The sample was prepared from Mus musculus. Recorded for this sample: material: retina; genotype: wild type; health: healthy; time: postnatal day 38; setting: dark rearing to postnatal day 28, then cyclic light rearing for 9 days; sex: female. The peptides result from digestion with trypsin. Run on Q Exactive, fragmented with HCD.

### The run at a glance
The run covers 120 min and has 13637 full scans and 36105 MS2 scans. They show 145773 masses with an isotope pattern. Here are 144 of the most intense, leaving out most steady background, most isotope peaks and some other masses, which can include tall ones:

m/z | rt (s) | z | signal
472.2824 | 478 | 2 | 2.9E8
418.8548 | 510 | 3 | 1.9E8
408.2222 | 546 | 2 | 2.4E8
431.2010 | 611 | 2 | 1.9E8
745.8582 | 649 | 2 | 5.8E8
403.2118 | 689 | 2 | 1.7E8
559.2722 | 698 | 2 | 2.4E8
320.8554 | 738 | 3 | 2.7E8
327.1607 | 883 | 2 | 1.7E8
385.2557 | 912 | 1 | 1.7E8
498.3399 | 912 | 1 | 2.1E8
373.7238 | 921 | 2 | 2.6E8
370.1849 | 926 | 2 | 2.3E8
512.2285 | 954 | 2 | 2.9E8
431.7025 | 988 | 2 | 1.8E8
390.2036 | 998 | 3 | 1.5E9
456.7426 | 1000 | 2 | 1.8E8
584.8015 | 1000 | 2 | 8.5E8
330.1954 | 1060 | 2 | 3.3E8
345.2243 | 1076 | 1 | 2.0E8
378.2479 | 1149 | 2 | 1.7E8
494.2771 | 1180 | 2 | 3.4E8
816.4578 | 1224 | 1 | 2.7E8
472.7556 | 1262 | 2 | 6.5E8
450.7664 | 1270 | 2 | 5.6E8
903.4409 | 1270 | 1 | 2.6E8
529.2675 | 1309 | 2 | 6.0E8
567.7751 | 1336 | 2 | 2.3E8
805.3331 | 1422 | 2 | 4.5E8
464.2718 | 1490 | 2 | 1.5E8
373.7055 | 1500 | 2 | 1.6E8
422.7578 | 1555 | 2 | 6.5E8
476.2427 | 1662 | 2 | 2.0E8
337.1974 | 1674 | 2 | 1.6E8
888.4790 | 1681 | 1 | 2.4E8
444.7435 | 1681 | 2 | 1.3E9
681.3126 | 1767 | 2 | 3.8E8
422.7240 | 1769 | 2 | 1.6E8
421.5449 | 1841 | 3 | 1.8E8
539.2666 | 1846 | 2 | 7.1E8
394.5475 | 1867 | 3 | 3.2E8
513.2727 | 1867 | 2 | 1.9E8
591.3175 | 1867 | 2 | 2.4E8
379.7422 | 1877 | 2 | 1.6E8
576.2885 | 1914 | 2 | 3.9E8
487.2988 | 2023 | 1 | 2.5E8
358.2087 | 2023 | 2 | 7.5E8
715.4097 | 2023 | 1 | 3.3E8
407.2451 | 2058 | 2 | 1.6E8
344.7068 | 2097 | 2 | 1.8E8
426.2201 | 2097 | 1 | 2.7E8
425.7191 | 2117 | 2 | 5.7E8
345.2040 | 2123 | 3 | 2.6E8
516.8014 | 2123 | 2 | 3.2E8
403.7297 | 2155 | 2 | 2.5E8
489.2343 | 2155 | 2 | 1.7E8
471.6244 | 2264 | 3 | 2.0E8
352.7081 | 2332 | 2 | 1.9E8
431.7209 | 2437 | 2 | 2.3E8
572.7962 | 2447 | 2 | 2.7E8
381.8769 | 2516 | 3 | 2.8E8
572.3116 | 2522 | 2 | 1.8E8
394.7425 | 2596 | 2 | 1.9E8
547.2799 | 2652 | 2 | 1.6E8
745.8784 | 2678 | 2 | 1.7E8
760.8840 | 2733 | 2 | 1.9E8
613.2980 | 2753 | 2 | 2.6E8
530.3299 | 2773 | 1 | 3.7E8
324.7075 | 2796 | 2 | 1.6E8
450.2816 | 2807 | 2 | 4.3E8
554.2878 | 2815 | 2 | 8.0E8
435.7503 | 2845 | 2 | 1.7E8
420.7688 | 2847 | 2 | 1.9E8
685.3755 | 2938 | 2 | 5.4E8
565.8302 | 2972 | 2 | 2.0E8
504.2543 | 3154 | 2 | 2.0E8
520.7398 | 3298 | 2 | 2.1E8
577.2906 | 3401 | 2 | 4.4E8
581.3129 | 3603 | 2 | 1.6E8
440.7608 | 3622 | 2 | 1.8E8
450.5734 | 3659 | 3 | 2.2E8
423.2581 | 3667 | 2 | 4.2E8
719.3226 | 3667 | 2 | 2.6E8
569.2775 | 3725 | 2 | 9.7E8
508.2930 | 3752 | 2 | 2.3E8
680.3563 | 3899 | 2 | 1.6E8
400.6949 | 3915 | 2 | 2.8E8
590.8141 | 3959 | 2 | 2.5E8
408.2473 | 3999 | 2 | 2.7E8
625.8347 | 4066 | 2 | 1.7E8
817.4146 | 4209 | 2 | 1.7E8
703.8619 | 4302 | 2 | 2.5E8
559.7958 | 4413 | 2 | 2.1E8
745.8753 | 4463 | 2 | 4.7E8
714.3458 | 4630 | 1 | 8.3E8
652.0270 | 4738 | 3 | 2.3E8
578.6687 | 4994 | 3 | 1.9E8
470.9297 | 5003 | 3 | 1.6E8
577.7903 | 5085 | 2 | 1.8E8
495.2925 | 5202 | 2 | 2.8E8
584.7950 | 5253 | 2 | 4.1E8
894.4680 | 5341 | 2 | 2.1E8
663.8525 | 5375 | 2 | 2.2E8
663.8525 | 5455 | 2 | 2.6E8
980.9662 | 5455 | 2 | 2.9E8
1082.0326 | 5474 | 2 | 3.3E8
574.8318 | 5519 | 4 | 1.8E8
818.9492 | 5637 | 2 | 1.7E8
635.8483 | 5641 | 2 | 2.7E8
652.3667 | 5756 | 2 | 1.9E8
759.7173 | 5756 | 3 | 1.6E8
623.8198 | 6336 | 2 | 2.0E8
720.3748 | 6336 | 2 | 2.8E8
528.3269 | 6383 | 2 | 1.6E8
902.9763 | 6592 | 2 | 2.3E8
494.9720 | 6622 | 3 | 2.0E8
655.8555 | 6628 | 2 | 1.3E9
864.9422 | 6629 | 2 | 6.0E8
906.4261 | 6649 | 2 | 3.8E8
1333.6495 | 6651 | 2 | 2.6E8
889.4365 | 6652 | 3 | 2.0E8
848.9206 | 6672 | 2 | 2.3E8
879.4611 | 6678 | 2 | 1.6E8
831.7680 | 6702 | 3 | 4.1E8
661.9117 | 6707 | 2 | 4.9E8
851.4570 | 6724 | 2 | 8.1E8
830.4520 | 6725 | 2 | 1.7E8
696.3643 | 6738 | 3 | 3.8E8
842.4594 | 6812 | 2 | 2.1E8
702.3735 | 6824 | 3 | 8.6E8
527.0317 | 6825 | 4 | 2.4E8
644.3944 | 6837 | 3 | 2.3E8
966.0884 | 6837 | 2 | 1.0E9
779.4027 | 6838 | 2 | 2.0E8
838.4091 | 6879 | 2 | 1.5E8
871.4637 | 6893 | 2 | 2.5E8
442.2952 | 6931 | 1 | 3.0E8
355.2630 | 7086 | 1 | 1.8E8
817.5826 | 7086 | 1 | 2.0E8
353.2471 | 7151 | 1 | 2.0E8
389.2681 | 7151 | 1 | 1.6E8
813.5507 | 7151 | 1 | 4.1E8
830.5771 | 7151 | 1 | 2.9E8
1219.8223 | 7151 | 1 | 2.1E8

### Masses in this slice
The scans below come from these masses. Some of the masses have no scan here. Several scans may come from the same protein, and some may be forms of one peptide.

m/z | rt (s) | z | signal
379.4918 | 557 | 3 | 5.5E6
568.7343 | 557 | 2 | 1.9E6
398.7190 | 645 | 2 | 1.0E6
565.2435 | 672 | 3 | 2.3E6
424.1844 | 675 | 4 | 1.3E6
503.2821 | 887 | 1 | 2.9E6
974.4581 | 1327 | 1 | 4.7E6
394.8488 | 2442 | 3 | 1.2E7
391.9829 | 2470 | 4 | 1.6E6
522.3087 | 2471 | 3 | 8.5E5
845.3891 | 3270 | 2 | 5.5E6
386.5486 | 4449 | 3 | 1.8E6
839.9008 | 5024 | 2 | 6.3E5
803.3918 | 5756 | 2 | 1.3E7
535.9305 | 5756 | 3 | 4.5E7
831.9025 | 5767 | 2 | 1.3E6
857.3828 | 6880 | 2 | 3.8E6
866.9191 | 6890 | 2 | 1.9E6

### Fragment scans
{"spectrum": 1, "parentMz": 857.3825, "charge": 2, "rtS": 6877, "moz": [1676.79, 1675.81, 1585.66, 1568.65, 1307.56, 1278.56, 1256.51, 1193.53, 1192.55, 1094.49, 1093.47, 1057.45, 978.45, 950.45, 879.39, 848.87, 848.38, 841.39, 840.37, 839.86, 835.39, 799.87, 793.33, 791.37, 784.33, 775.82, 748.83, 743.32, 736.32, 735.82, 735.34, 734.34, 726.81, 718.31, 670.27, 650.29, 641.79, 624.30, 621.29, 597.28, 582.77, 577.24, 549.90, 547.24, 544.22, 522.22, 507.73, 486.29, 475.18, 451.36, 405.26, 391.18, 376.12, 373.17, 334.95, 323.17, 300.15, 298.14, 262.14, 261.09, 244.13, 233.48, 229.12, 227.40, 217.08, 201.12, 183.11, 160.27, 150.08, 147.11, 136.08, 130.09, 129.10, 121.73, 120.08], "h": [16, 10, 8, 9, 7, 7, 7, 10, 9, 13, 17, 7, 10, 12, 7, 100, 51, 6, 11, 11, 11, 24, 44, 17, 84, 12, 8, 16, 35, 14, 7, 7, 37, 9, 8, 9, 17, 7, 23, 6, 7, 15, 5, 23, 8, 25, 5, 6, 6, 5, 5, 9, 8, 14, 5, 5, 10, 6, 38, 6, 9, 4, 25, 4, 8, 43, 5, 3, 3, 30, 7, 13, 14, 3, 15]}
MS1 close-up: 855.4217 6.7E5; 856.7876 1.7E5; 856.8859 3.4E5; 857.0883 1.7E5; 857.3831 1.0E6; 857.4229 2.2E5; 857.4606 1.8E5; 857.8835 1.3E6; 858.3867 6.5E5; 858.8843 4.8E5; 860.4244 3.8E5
Annotation: nothing assigned
Top hit: not identified

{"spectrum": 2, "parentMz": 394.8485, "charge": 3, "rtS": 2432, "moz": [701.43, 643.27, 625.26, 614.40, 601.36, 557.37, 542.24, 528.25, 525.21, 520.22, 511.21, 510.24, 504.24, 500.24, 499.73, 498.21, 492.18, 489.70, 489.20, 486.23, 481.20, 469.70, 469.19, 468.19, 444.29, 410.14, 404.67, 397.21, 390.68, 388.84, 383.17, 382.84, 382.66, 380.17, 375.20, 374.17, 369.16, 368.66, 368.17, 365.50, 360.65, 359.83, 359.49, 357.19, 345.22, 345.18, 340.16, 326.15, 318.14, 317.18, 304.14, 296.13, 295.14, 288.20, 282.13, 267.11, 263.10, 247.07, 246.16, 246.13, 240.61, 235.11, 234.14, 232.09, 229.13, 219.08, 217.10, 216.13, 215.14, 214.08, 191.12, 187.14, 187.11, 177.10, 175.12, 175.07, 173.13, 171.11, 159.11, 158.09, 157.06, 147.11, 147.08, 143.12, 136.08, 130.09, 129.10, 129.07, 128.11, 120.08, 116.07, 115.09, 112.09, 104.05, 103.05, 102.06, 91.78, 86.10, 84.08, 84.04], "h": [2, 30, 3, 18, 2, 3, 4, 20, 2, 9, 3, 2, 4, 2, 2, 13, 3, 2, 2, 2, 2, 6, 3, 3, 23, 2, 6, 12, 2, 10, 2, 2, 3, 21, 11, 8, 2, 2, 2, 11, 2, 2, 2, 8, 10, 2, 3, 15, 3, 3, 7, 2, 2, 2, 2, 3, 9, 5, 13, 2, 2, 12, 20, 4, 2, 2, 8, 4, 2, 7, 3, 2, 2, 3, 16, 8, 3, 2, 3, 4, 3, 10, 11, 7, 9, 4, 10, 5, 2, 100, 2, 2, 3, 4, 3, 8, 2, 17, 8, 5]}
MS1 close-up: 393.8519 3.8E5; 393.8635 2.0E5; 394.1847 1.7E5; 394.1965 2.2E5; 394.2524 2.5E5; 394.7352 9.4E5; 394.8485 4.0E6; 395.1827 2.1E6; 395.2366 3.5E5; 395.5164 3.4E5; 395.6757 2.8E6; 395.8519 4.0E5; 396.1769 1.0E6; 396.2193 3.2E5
Annotation:
175.12,y1
246.16,y2
375.20,y3
504.24,y4
542.24,y9++
158.09,y1-NH3
229.13,y2-NH3
357.19,y3-H2O
486.23,y4-H2O
173.13,a2
388.84,prec-H2O+++
84.04,immonium E-H2O
86.10,immonium L/I
102.06,immonium E
112.09,immonium R-NH3
Top hit: VTLTPEEEAR with a calcium ion in place of two protons (+37.947 Da); the site is not settled
Confidence: 40%
From: L-lactate dehydrogenase A chain (Ldha, P06151), if the peptide is right

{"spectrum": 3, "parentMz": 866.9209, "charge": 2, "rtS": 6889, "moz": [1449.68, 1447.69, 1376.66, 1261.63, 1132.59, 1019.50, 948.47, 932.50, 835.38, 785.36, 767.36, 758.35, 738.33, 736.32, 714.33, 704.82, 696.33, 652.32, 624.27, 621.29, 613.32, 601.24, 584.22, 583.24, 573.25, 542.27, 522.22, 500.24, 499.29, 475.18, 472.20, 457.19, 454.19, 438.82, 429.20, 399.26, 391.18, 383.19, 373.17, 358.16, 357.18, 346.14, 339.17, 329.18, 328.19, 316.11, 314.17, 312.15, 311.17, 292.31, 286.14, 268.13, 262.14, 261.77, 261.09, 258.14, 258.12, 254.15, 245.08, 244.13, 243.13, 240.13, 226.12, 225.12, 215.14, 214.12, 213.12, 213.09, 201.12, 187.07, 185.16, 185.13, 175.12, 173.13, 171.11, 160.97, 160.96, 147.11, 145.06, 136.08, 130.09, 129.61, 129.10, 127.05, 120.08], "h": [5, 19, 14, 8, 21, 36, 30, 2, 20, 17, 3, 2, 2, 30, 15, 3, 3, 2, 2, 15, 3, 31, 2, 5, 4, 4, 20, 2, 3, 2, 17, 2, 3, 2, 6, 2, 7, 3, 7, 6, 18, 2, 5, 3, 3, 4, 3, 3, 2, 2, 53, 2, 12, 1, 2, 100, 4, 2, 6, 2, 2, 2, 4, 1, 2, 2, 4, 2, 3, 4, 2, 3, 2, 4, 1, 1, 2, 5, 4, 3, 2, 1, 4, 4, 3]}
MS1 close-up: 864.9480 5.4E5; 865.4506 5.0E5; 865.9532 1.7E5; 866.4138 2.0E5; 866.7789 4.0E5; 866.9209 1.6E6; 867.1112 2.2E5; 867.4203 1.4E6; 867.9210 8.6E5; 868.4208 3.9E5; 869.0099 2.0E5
Annotation:
147.11,y1
262.14,y2
391.18,y3
522.22,y4
621.29,y5
736.32,y6
835.38,y7
948.47,y8
1019.50,y9
1132.59,y10
1261.63,y11
1376.66,y12
1447.69,y13
286.14,b2
357.18,b3
472.20,b4
601.24,b5
714.33,b6
785.36,b7
129.10,y1-H2O
130.09,y1-NH3
244.13,y2-H2O
373.17,y3-H2O
268.13,b2-H2O
339.17,b3-H2O
454.19,b4-H2O
583.24,b5-H2O
696.33,b6-H2O
767.36,b7-H2O
145.06,a1
258.14,a2
329.18,a3
573.25,a5
185.13,internal LA
187.07,internal AD
215.14,internal EL-CO
225.12,internal EL-H2O
243.13,internal EL
245.08,internal DE
314.17,internal ELA
316.11,internal ADE
328.19,internal LVD
358.16,internal DEL
429.20,internal LADE
475.18,internal DVME
Top hit: (cam)-DLADELALVDVMEDK
Confidence: 40%
Other possibilities: D(cam)LADELALVDVMEDK (20%)
From: L-lactate dehydrogenase A chain (Ldha, P06151), if the peptide is right

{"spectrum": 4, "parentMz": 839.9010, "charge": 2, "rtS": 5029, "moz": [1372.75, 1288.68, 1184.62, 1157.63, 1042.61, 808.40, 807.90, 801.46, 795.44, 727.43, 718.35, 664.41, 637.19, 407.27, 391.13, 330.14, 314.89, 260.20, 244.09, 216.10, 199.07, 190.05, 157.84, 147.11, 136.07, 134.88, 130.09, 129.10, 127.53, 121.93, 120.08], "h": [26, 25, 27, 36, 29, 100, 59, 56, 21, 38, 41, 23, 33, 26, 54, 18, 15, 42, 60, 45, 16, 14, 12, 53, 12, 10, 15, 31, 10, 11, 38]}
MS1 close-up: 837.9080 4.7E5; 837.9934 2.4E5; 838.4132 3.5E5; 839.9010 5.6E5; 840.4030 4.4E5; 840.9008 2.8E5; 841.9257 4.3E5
Annotation:
147.11,y1
260.20,y2
407.27,y3
664.41,y6
801.46,y7
1042.61,y9
1157.63,y10
1288.68,y11
718.35,y12++
244.09,b2
391.13,b3
637.19,b5
129.10,y1-H2O
130.09,y1-NH3
216.10,a2
807.90,prec-CH4SO++
120.08,immonium F
808.40,prec-CH4SO++ iso1
Top hit: (cam)-GEM(ox)MDLQHGSLFLK
Confidence: 65%
Other possibilities: GE(cam)M(ox)MDLQHGSLFLK (5%)
From: L-lactate dehydrogenase A chain (Ldha, P06151), if the peptide is right

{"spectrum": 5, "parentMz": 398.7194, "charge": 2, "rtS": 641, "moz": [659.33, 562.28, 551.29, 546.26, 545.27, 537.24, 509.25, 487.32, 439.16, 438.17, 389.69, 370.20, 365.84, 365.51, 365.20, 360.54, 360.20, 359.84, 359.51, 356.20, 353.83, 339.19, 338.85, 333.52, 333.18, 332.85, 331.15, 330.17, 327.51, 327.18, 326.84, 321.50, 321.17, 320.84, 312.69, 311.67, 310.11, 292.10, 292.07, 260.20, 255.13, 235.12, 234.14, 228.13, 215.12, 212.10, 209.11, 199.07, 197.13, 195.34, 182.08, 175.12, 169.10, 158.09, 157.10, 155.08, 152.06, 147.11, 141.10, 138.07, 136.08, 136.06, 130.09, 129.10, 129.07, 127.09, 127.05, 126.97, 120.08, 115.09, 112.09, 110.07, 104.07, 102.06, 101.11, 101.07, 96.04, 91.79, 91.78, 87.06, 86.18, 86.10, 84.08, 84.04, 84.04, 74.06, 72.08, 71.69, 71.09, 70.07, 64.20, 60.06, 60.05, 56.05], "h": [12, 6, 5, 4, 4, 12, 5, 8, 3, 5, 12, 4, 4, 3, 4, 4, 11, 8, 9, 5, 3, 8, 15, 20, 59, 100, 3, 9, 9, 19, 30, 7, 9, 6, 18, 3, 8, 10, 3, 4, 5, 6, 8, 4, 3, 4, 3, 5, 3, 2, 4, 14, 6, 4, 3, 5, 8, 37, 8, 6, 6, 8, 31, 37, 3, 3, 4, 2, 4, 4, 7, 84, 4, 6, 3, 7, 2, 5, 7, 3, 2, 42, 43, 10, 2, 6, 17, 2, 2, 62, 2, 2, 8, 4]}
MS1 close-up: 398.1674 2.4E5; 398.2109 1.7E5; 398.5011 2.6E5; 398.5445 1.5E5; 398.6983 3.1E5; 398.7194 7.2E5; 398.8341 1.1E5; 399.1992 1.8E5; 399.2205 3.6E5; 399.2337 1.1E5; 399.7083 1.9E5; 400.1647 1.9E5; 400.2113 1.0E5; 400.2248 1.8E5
Annotation:
147.11,y1
260.20,y2
487.32,y5
312.69,y6++
370.20,y7++
310.11,b3
438.17,b5
537.24,b6
129.10,y1-H2O
130.09,y1-NH3
292.10,b3-H2O
509.25,a6
228.13,internal AGV
72.08,immonium V
84.08,immonium K-NH3
86.10,immonium L/I
101.11,immonium K
110.07,immonium H
Top hit: GDHAGVLK
Confidence: 80%
From: Fascin (Fscn1, Q61553), if the peptide is right

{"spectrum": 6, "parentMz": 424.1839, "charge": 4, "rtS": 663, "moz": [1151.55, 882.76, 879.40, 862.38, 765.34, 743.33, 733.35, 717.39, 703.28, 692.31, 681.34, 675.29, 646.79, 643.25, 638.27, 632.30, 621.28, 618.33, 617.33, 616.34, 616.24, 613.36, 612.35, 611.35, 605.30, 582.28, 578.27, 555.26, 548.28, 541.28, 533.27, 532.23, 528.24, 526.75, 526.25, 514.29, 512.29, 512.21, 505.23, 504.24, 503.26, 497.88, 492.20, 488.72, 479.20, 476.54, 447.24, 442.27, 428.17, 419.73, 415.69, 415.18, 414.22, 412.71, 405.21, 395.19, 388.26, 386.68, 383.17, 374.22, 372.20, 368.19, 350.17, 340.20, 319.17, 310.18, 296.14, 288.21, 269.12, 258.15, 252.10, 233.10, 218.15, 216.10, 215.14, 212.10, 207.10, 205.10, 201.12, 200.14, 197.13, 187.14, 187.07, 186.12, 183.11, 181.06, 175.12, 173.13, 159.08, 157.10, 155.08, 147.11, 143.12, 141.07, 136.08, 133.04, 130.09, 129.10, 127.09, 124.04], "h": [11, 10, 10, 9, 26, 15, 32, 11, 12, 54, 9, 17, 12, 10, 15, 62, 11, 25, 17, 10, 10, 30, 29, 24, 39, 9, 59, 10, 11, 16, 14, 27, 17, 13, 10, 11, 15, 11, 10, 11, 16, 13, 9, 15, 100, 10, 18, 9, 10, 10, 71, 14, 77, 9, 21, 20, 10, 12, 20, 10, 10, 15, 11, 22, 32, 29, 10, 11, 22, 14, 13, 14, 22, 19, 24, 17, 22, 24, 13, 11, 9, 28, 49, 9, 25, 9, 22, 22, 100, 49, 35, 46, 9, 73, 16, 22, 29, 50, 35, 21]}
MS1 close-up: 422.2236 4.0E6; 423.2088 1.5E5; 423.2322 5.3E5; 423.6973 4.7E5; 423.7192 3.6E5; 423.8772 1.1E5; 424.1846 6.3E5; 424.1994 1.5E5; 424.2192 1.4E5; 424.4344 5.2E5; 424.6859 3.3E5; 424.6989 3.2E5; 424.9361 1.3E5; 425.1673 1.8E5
Annotation:
147.11,y1
310.18,y2
447.24,y3
548.28,y4
605.30,y5
765.34,y6
383.17,y6++
488.72,y8++
646.79,y10++
187.07,b2
129.10,y1-H2O
130.09,y1-NH3
638.27,y10-NH3++
159.08,a2
133.04,immonium C(cam)
136.08,immonium Y
Top hit: GESQRC(cam)PNC(cam)GTHYK
Confidence: 99%
From: Cytochrome c oxidase subunit 5B, mitochondrial (Cox5b, P19536)

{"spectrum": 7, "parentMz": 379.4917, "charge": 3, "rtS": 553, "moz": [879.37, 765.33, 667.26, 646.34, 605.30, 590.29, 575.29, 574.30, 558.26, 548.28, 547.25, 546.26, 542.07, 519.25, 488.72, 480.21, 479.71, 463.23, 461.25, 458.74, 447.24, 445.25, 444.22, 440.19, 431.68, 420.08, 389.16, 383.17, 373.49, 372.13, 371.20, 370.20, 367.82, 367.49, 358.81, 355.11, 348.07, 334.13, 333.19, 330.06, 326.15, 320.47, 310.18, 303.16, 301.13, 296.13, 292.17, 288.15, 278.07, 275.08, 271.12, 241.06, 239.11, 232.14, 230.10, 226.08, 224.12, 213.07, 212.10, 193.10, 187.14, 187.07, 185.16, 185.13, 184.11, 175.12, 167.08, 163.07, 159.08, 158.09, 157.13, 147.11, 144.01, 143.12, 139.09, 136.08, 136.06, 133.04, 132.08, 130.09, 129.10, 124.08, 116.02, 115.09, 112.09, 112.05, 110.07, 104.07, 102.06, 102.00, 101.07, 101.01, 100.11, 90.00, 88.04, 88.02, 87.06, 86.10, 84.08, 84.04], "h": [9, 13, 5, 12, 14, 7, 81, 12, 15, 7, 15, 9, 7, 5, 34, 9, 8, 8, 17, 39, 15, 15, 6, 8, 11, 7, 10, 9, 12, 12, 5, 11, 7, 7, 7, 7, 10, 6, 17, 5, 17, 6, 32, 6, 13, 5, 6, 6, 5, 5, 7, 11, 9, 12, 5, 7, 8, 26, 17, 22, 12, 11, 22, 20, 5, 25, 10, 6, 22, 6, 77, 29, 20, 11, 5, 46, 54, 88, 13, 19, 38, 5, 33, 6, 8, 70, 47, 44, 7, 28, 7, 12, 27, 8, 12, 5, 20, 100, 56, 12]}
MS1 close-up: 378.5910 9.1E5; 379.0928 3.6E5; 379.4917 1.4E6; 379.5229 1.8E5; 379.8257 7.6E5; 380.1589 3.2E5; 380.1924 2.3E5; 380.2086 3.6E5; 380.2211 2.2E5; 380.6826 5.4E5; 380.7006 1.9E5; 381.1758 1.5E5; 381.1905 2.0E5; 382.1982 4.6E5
Relative to scan 6, this peptide measures about 557.25 Da lighter. The peaks in common include that scan's y1, y2, y3, y4, y5, y6, y6++ and y8++.
Annotation:
147.11,y1
310.18,y2
447.24,y3
224.12,y3++
548.28,y4
605.30,y5
303.16,y5++
765.33,y6
383.17,y6++
879.37,y7
440.19,y7++
488.72,y8++
326.15,y8+++
372.13,b3
129.10,y1-H2O
130.09,y1-NH3
292.17,y2-H2O
431.68,y7-NH3++
479.71,y8-H2O++
480.21,y8-NH3++
355.11,b3-NH3
133.04,a1
230.10,a2
373.49,prec-H2O+++
296.13,internal GTH
667.26,internal PNC(cam)GTH
84.08,immonium K-NH3
87.06,immonium N
110.07,immonium H
136.08,immonium Y
Top hit: C(cam)PNC(cam)GTHYK
Confidence: 99%
From: Cytochrome c oxidase subunit 5B, mitochondrial (Cox5b, P19536)

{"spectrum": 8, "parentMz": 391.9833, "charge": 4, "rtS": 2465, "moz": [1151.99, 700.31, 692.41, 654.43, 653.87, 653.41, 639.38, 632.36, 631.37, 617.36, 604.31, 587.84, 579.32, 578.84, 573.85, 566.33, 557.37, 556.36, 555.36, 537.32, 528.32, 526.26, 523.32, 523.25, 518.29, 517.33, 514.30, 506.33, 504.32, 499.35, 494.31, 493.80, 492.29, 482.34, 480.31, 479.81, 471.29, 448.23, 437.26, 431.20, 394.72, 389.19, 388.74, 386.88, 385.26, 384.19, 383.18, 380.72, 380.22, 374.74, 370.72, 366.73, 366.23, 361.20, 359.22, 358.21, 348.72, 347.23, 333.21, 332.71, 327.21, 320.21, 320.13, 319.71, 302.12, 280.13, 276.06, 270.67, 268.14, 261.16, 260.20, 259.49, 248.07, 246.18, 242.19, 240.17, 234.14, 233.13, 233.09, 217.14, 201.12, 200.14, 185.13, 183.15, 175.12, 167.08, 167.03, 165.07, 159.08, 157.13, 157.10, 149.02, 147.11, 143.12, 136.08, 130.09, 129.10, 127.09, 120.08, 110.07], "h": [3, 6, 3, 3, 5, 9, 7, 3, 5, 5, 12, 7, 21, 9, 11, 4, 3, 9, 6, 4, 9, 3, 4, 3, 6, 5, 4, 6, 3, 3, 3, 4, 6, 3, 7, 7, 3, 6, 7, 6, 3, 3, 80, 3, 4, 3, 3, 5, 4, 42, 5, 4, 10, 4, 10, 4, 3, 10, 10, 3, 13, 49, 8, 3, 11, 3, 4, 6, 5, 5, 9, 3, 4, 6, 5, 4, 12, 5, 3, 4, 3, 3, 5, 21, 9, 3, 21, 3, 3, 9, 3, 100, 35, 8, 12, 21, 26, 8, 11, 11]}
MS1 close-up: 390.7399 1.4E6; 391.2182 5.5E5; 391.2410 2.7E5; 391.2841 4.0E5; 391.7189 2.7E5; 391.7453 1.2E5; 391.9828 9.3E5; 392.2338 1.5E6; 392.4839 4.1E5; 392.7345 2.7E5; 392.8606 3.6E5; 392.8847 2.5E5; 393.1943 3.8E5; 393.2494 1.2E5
Annotation:
147.11,y1
260.20,y2
492.29,y4
579.32,y5
692.41,y6
270.67,b4++
320.21,b5++
388.74,b6++
259.49,b6+++
437.26,b7++
493.80,b8++
537.32,b9++
587.84,b10++
129.10,y1-H2O
130.09,y1-NH3
242.19,y2-H2O
366.23,b3-H2O
380.22,b6-NH3++
528.32,b9-H2O++
578.84,b10-H2O++
200.14,a2
302.12,internal STM-H2O
320.13,internal STM
110.07,immonium H
Top hit: NLRRVHPISTMIK
Confidence: 99%
From: L-lactate dehydrogenase A chain (Ldha, P06151)

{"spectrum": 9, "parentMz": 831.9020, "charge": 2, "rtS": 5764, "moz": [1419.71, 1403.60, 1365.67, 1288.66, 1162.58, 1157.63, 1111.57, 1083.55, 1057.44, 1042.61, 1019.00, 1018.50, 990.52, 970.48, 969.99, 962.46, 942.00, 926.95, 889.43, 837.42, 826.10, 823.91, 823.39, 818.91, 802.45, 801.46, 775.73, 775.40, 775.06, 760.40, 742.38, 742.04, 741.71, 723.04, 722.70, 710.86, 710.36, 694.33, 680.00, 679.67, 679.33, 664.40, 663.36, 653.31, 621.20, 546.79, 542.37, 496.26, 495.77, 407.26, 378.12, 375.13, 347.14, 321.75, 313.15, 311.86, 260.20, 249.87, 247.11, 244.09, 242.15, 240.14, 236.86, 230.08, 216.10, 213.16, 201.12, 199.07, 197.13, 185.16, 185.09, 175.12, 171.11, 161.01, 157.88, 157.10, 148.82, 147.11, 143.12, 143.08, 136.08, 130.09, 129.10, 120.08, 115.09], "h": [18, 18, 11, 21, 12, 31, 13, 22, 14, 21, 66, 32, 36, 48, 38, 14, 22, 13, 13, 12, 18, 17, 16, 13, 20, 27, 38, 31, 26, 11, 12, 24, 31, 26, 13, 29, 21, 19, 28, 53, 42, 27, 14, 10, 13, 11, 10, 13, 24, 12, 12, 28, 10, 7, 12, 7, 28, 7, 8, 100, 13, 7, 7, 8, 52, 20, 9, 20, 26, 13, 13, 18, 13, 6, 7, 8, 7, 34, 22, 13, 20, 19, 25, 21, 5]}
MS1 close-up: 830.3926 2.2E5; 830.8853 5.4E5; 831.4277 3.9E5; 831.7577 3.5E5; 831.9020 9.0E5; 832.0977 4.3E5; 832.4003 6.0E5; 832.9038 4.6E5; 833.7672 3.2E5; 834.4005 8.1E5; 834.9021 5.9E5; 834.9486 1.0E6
Annotation:
147.11,y1
260.20,y2
407.26,y3
664.40,y6
801.46,y7
1042.61,y9
1157.63,y10
1288.66,y11
1419.71,y12
710.36,y12++
244.09,b2
375.13,b3
621.20,b5
1403.60,b12
129.10,y1-H2O
130.09,y1-NH3
216.10,a2
347.14,a3
823.39,prec-NH3++
378.12,internal MMD
120.08,immonium F
710.86,y12++ iso1
Top hit: (cam)-GEMMDLQHGSLFLK
Confidence: 65%
Other possibilities: GE(cam)MMDLQHGSLFLK (5%)
From: L-lactate dehydrogenase A chain (Ldha, P06151), if the peptide is right

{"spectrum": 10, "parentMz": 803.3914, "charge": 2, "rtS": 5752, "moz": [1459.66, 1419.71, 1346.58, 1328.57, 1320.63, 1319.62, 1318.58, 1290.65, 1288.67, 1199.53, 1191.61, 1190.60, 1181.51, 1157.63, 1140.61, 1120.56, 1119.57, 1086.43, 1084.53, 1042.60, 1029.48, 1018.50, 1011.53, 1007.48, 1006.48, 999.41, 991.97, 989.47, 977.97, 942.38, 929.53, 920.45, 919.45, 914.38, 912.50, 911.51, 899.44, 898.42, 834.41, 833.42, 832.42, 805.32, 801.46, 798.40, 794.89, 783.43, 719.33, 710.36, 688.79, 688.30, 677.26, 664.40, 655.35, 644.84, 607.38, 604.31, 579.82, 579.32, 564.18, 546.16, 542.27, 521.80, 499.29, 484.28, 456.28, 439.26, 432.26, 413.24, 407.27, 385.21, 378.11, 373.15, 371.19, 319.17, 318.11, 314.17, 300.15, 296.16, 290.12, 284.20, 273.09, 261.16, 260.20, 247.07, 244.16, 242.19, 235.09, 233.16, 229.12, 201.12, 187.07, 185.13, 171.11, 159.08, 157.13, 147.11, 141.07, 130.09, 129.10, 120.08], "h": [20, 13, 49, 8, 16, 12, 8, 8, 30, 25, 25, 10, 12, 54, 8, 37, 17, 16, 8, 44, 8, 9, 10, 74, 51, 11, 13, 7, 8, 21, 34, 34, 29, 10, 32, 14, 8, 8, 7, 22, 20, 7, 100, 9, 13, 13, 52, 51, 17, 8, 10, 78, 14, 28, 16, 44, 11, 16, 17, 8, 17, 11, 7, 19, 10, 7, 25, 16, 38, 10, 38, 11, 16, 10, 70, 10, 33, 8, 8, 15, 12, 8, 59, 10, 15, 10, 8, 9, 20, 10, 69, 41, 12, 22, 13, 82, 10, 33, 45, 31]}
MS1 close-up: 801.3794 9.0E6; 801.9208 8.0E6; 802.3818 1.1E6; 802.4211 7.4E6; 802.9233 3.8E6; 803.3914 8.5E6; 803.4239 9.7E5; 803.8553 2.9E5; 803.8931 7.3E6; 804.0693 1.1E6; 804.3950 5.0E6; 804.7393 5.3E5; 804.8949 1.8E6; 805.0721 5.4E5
Annotation:
147.11,y1
260.20,y2
407.27,y3
607.38,y5
664.40,y6
801.46,y7
929.53,y8
1042.60,y9
521.80,y9++
1157.63,y10
579.32,y10++
1288.67,y11
644.84,y11++
1419.71,y12
710.36,y12++
187.07,b2
318.11,b3
564.18,b5
677.26,b6
805.32,b7
942.38,b8
999.41,b9
1086.43,b10
1199.53,b11
1346.58,b12
1459.66,b13
129.10,y1-H2O
130.09,y1-NH3
242.19,y2-H2O
911.51,y8-H2O
912.50,y8-NH3
1140.61,y10-NH3
1181.51,b11-H2O
1328.57,b12-H2O
159.08,a2
290.12,a3
914.38,a8
794.89,prec-NH3++
201.12,internal SL
229.12,internal DL
233.16,internal LF-CO
247.07,internal MD
261.16,internal LF
378.11,internal MMD
120.08,immonium F
Top hit: GEMMDLQHGSLFLK
Confidence: 99%
From: L-lactate dehydrogenase A chain (Ldha, P06151)

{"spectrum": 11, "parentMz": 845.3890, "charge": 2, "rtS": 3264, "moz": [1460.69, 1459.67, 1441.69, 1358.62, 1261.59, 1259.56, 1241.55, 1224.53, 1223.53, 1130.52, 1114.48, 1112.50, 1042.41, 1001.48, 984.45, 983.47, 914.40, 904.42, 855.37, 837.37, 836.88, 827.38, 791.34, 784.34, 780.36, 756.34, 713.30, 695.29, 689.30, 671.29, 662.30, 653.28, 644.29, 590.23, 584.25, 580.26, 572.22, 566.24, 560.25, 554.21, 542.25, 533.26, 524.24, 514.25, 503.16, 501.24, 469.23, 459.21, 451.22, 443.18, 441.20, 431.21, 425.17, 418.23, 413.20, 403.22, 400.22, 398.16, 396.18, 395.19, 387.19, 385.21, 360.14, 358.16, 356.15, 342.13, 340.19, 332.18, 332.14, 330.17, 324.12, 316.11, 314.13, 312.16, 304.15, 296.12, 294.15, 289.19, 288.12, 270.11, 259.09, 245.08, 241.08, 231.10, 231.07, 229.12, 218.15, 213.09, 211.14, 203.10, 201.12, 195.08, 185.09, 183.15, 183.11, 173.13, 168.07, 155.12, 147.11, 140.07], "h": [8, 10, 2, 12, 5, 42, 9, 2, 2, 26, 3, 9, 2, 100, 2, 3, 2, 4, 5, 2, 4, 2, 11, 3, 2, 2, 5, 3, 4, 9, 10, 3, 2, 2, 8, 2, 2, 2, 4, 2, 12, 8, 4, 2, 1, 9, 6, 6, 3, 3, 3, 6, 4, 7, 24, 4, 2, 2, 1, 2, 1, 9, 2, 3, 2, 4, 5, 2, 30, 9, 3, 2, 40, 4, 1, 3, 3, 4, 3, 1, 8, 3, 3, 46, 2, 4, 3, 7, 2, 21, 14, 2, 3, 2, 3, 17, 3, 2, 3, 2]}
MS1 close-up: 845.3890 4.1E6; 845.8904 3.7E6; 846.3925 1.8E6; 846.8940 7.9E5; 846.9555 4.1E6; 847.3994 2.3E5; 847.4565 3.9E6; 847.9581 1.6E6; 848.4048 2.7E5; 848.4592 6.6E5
Annotation:
147.11,y1
218.15,y2
289.19,y3
418.23,y4
533.26,y5
662.30,y6
791.34,y7
904.42,y8
1001.48,y9
501.24,y9++
1130.52,y10
1259.56,y11
1358.62,y12
1459.67,y13
231.10,b2
332.14,b3
431.21,b4
560.25,b5
689.30,b6
201.12,y2-NH3
400.22,y4-H2O
644.29,y6-H2O
983.47,y9-H2O
984.45,y9-NH3
1112.50,y10-H2O
1241.55,y11-H2O
213.09,b2-H2O
314.13,b3-H2O
413.20,b4-H2O
542.25,b5-H2O
671.29,b6-H2O
203.10,a2
304.15,a3
403.22,a4
183.15,internal PL-CO
211.14,internal PL
229.12,internal VE
241.08,internal EE-H2O
245.08,internal ED
259.09,internal EE
312.16,internal ETV-H2O
316.11,internal DEA
330.17,internal ETV
340.19,internal EPL
356.15,internal EEP
358.16,internal VEE
459.21,internal ETVE
469.23,internal EEPL
503.16,internal EEDE
584.25,internal PLEED
713.30,internal PLEEDE
Top hit: TETVEEPLEEDEAAK
Confidence: 99%
From: Endoplasmin (Hsp90b1, P08113)

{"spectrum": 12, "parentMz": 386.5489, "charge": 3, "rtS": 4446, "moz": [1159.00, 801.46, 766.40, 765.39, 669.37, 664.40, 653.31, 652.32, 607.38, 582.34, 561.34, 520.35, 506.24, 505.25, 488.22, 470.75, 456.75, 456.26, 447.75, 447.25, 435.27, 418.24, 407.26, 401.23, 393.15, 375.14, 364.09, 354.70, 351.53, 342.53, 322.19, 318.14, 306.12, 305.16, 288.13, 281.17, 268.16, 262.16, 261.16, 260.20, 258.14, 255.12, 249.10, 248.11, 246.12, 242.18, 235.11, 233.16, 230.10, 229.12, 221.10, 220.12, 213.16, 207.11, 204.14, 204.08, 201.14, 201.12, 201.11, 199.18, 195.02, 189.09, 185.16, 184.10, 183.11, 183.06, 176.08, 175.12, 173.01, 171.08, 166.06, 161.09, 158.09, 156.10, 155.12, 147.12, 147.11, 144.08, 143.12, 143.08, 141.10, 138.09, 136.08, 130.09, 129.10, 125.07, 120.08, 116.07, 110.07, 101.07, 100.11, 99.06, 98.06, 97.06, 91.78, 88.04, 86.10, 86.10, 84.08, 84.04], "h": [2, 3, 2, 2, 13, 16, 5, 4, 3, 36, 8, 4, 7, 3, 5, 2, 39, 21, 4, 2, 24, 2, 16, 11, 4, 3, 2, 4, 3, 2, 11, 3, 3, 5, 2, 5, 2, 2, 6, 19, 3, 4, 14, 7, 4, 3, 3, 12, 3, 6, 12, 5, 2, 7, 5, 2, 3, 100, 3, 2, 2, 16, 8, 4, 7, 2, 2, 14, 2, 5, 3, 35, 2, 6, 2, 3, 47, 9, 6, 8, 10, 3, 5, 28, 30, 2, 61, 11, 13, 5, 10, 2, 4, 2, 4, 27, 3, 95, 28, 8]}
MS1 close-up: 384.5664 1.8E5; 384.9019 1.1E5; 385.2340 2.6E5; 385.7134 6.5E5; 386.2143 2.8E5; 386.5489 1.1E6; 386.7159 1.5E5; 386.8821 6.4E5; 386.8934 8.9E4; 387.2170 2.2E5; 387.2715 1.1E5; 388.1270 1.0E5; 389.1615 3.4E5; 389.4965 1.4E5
Relative to scan 10, this peptide measures about 448.14 Da lighter. Shared peaks include scan 10's y1, y2, y3, y5, y6 and y7. Shifted by that mass: that scan's b6 to 229.12 (b2 here).
Annotation:
147.11,y1
260.20,y2
407.26,y3
204.14,y3++
520.35,y4
607.38,y5
664.40,y6
801.46,y7
401.23,y7++
229.12,b2
129.10,y1-H2O
130.09,y1-NH3
242.18,y2-H2O
456.26,y8-H2O++
456.75,y8-NH3++
88.04,a1
201.12,a2
233.16,internal LF-CO
258.14,internal GSL
261.16,internal LF
84.04,immonium Q-NH3
84.08,immonium K-NH3
86.10,immonium L/I
101.07,immonium Q
110.07,immonium H
120.08,immonium F
Top hit: DLQHGSLFLK
Confidence: 99%
From: L-lactate dehydrogenase A chain (Ldha, P06151)

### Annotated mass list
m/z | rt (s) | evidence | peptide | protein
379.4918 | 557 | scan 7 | C(cam)PNC(cam)GTHYK | Cox5b
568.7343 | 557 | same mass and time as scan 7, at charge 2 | C(cam)PNC(cam)GTHYK | Cox5b
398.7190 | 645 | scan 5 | GDHAGVLK (uncertain) | Fscn1, if the peptide is right
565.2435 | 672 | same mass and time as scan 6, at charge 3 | GESQRC(cam)PNC(cam)GTHYK | Cox5b
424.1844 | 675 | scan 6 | GESQRC(cam)PNC(cam)GTHYK | Cox5b
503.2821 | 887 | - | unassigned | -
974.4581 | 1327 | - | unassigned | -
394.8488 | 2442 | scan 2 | VTLTPEEEAR with a calcium ion in place of two protons (+37.947 Da) (unlocalised) (only a guess) | Ldha, if the peptide is right
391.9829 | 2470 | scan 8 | NLRRVHPISTMIK | Ldha
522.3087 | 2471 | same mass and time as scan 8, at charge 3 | NLRRVHPISTMIK | Ldha
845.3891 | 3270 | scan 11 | TETVEEPLEEDEAAK | Hsp90b1
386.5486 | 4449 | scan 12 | DLQHGSLFLK | Ldha
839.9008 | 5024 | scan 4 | (cam)-GEM(ox)MDLQHGSLFLK (uncertain) | Ldha, if the peptide is right
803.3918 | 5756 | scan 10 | GEMMDLQHGSLFLK | Ldha
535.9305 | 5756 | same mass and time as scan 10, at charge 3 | GEMMDLQHGSLFLK | Ldha
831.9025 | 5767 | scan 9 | (cam)-GEMMDLQHGSLFLK (uncertain) | Ldha, if the peptide is right
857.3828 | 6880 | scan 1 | unassigned | -
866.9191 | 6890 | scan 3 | (cam)-DLADELALVDVMEDK (only a guess) | Ldha, if the peptide is right

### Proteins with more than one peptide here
- Scans 6 and 7: 2 peptides of Cytochrome c oxidase subunit 5B, mitochondrial (Cox5b, P19536). These scans cover residues 107-120 of its 128 residues.
- Scans 8, 10 and 12: 3 peptides of L-lactate dehydrogenase A chain (Ldha, P06151). These scans cover residues 60-73 and 266-278 of its 332 residues. Scans 2, 3, 4 and 9 may belong here too.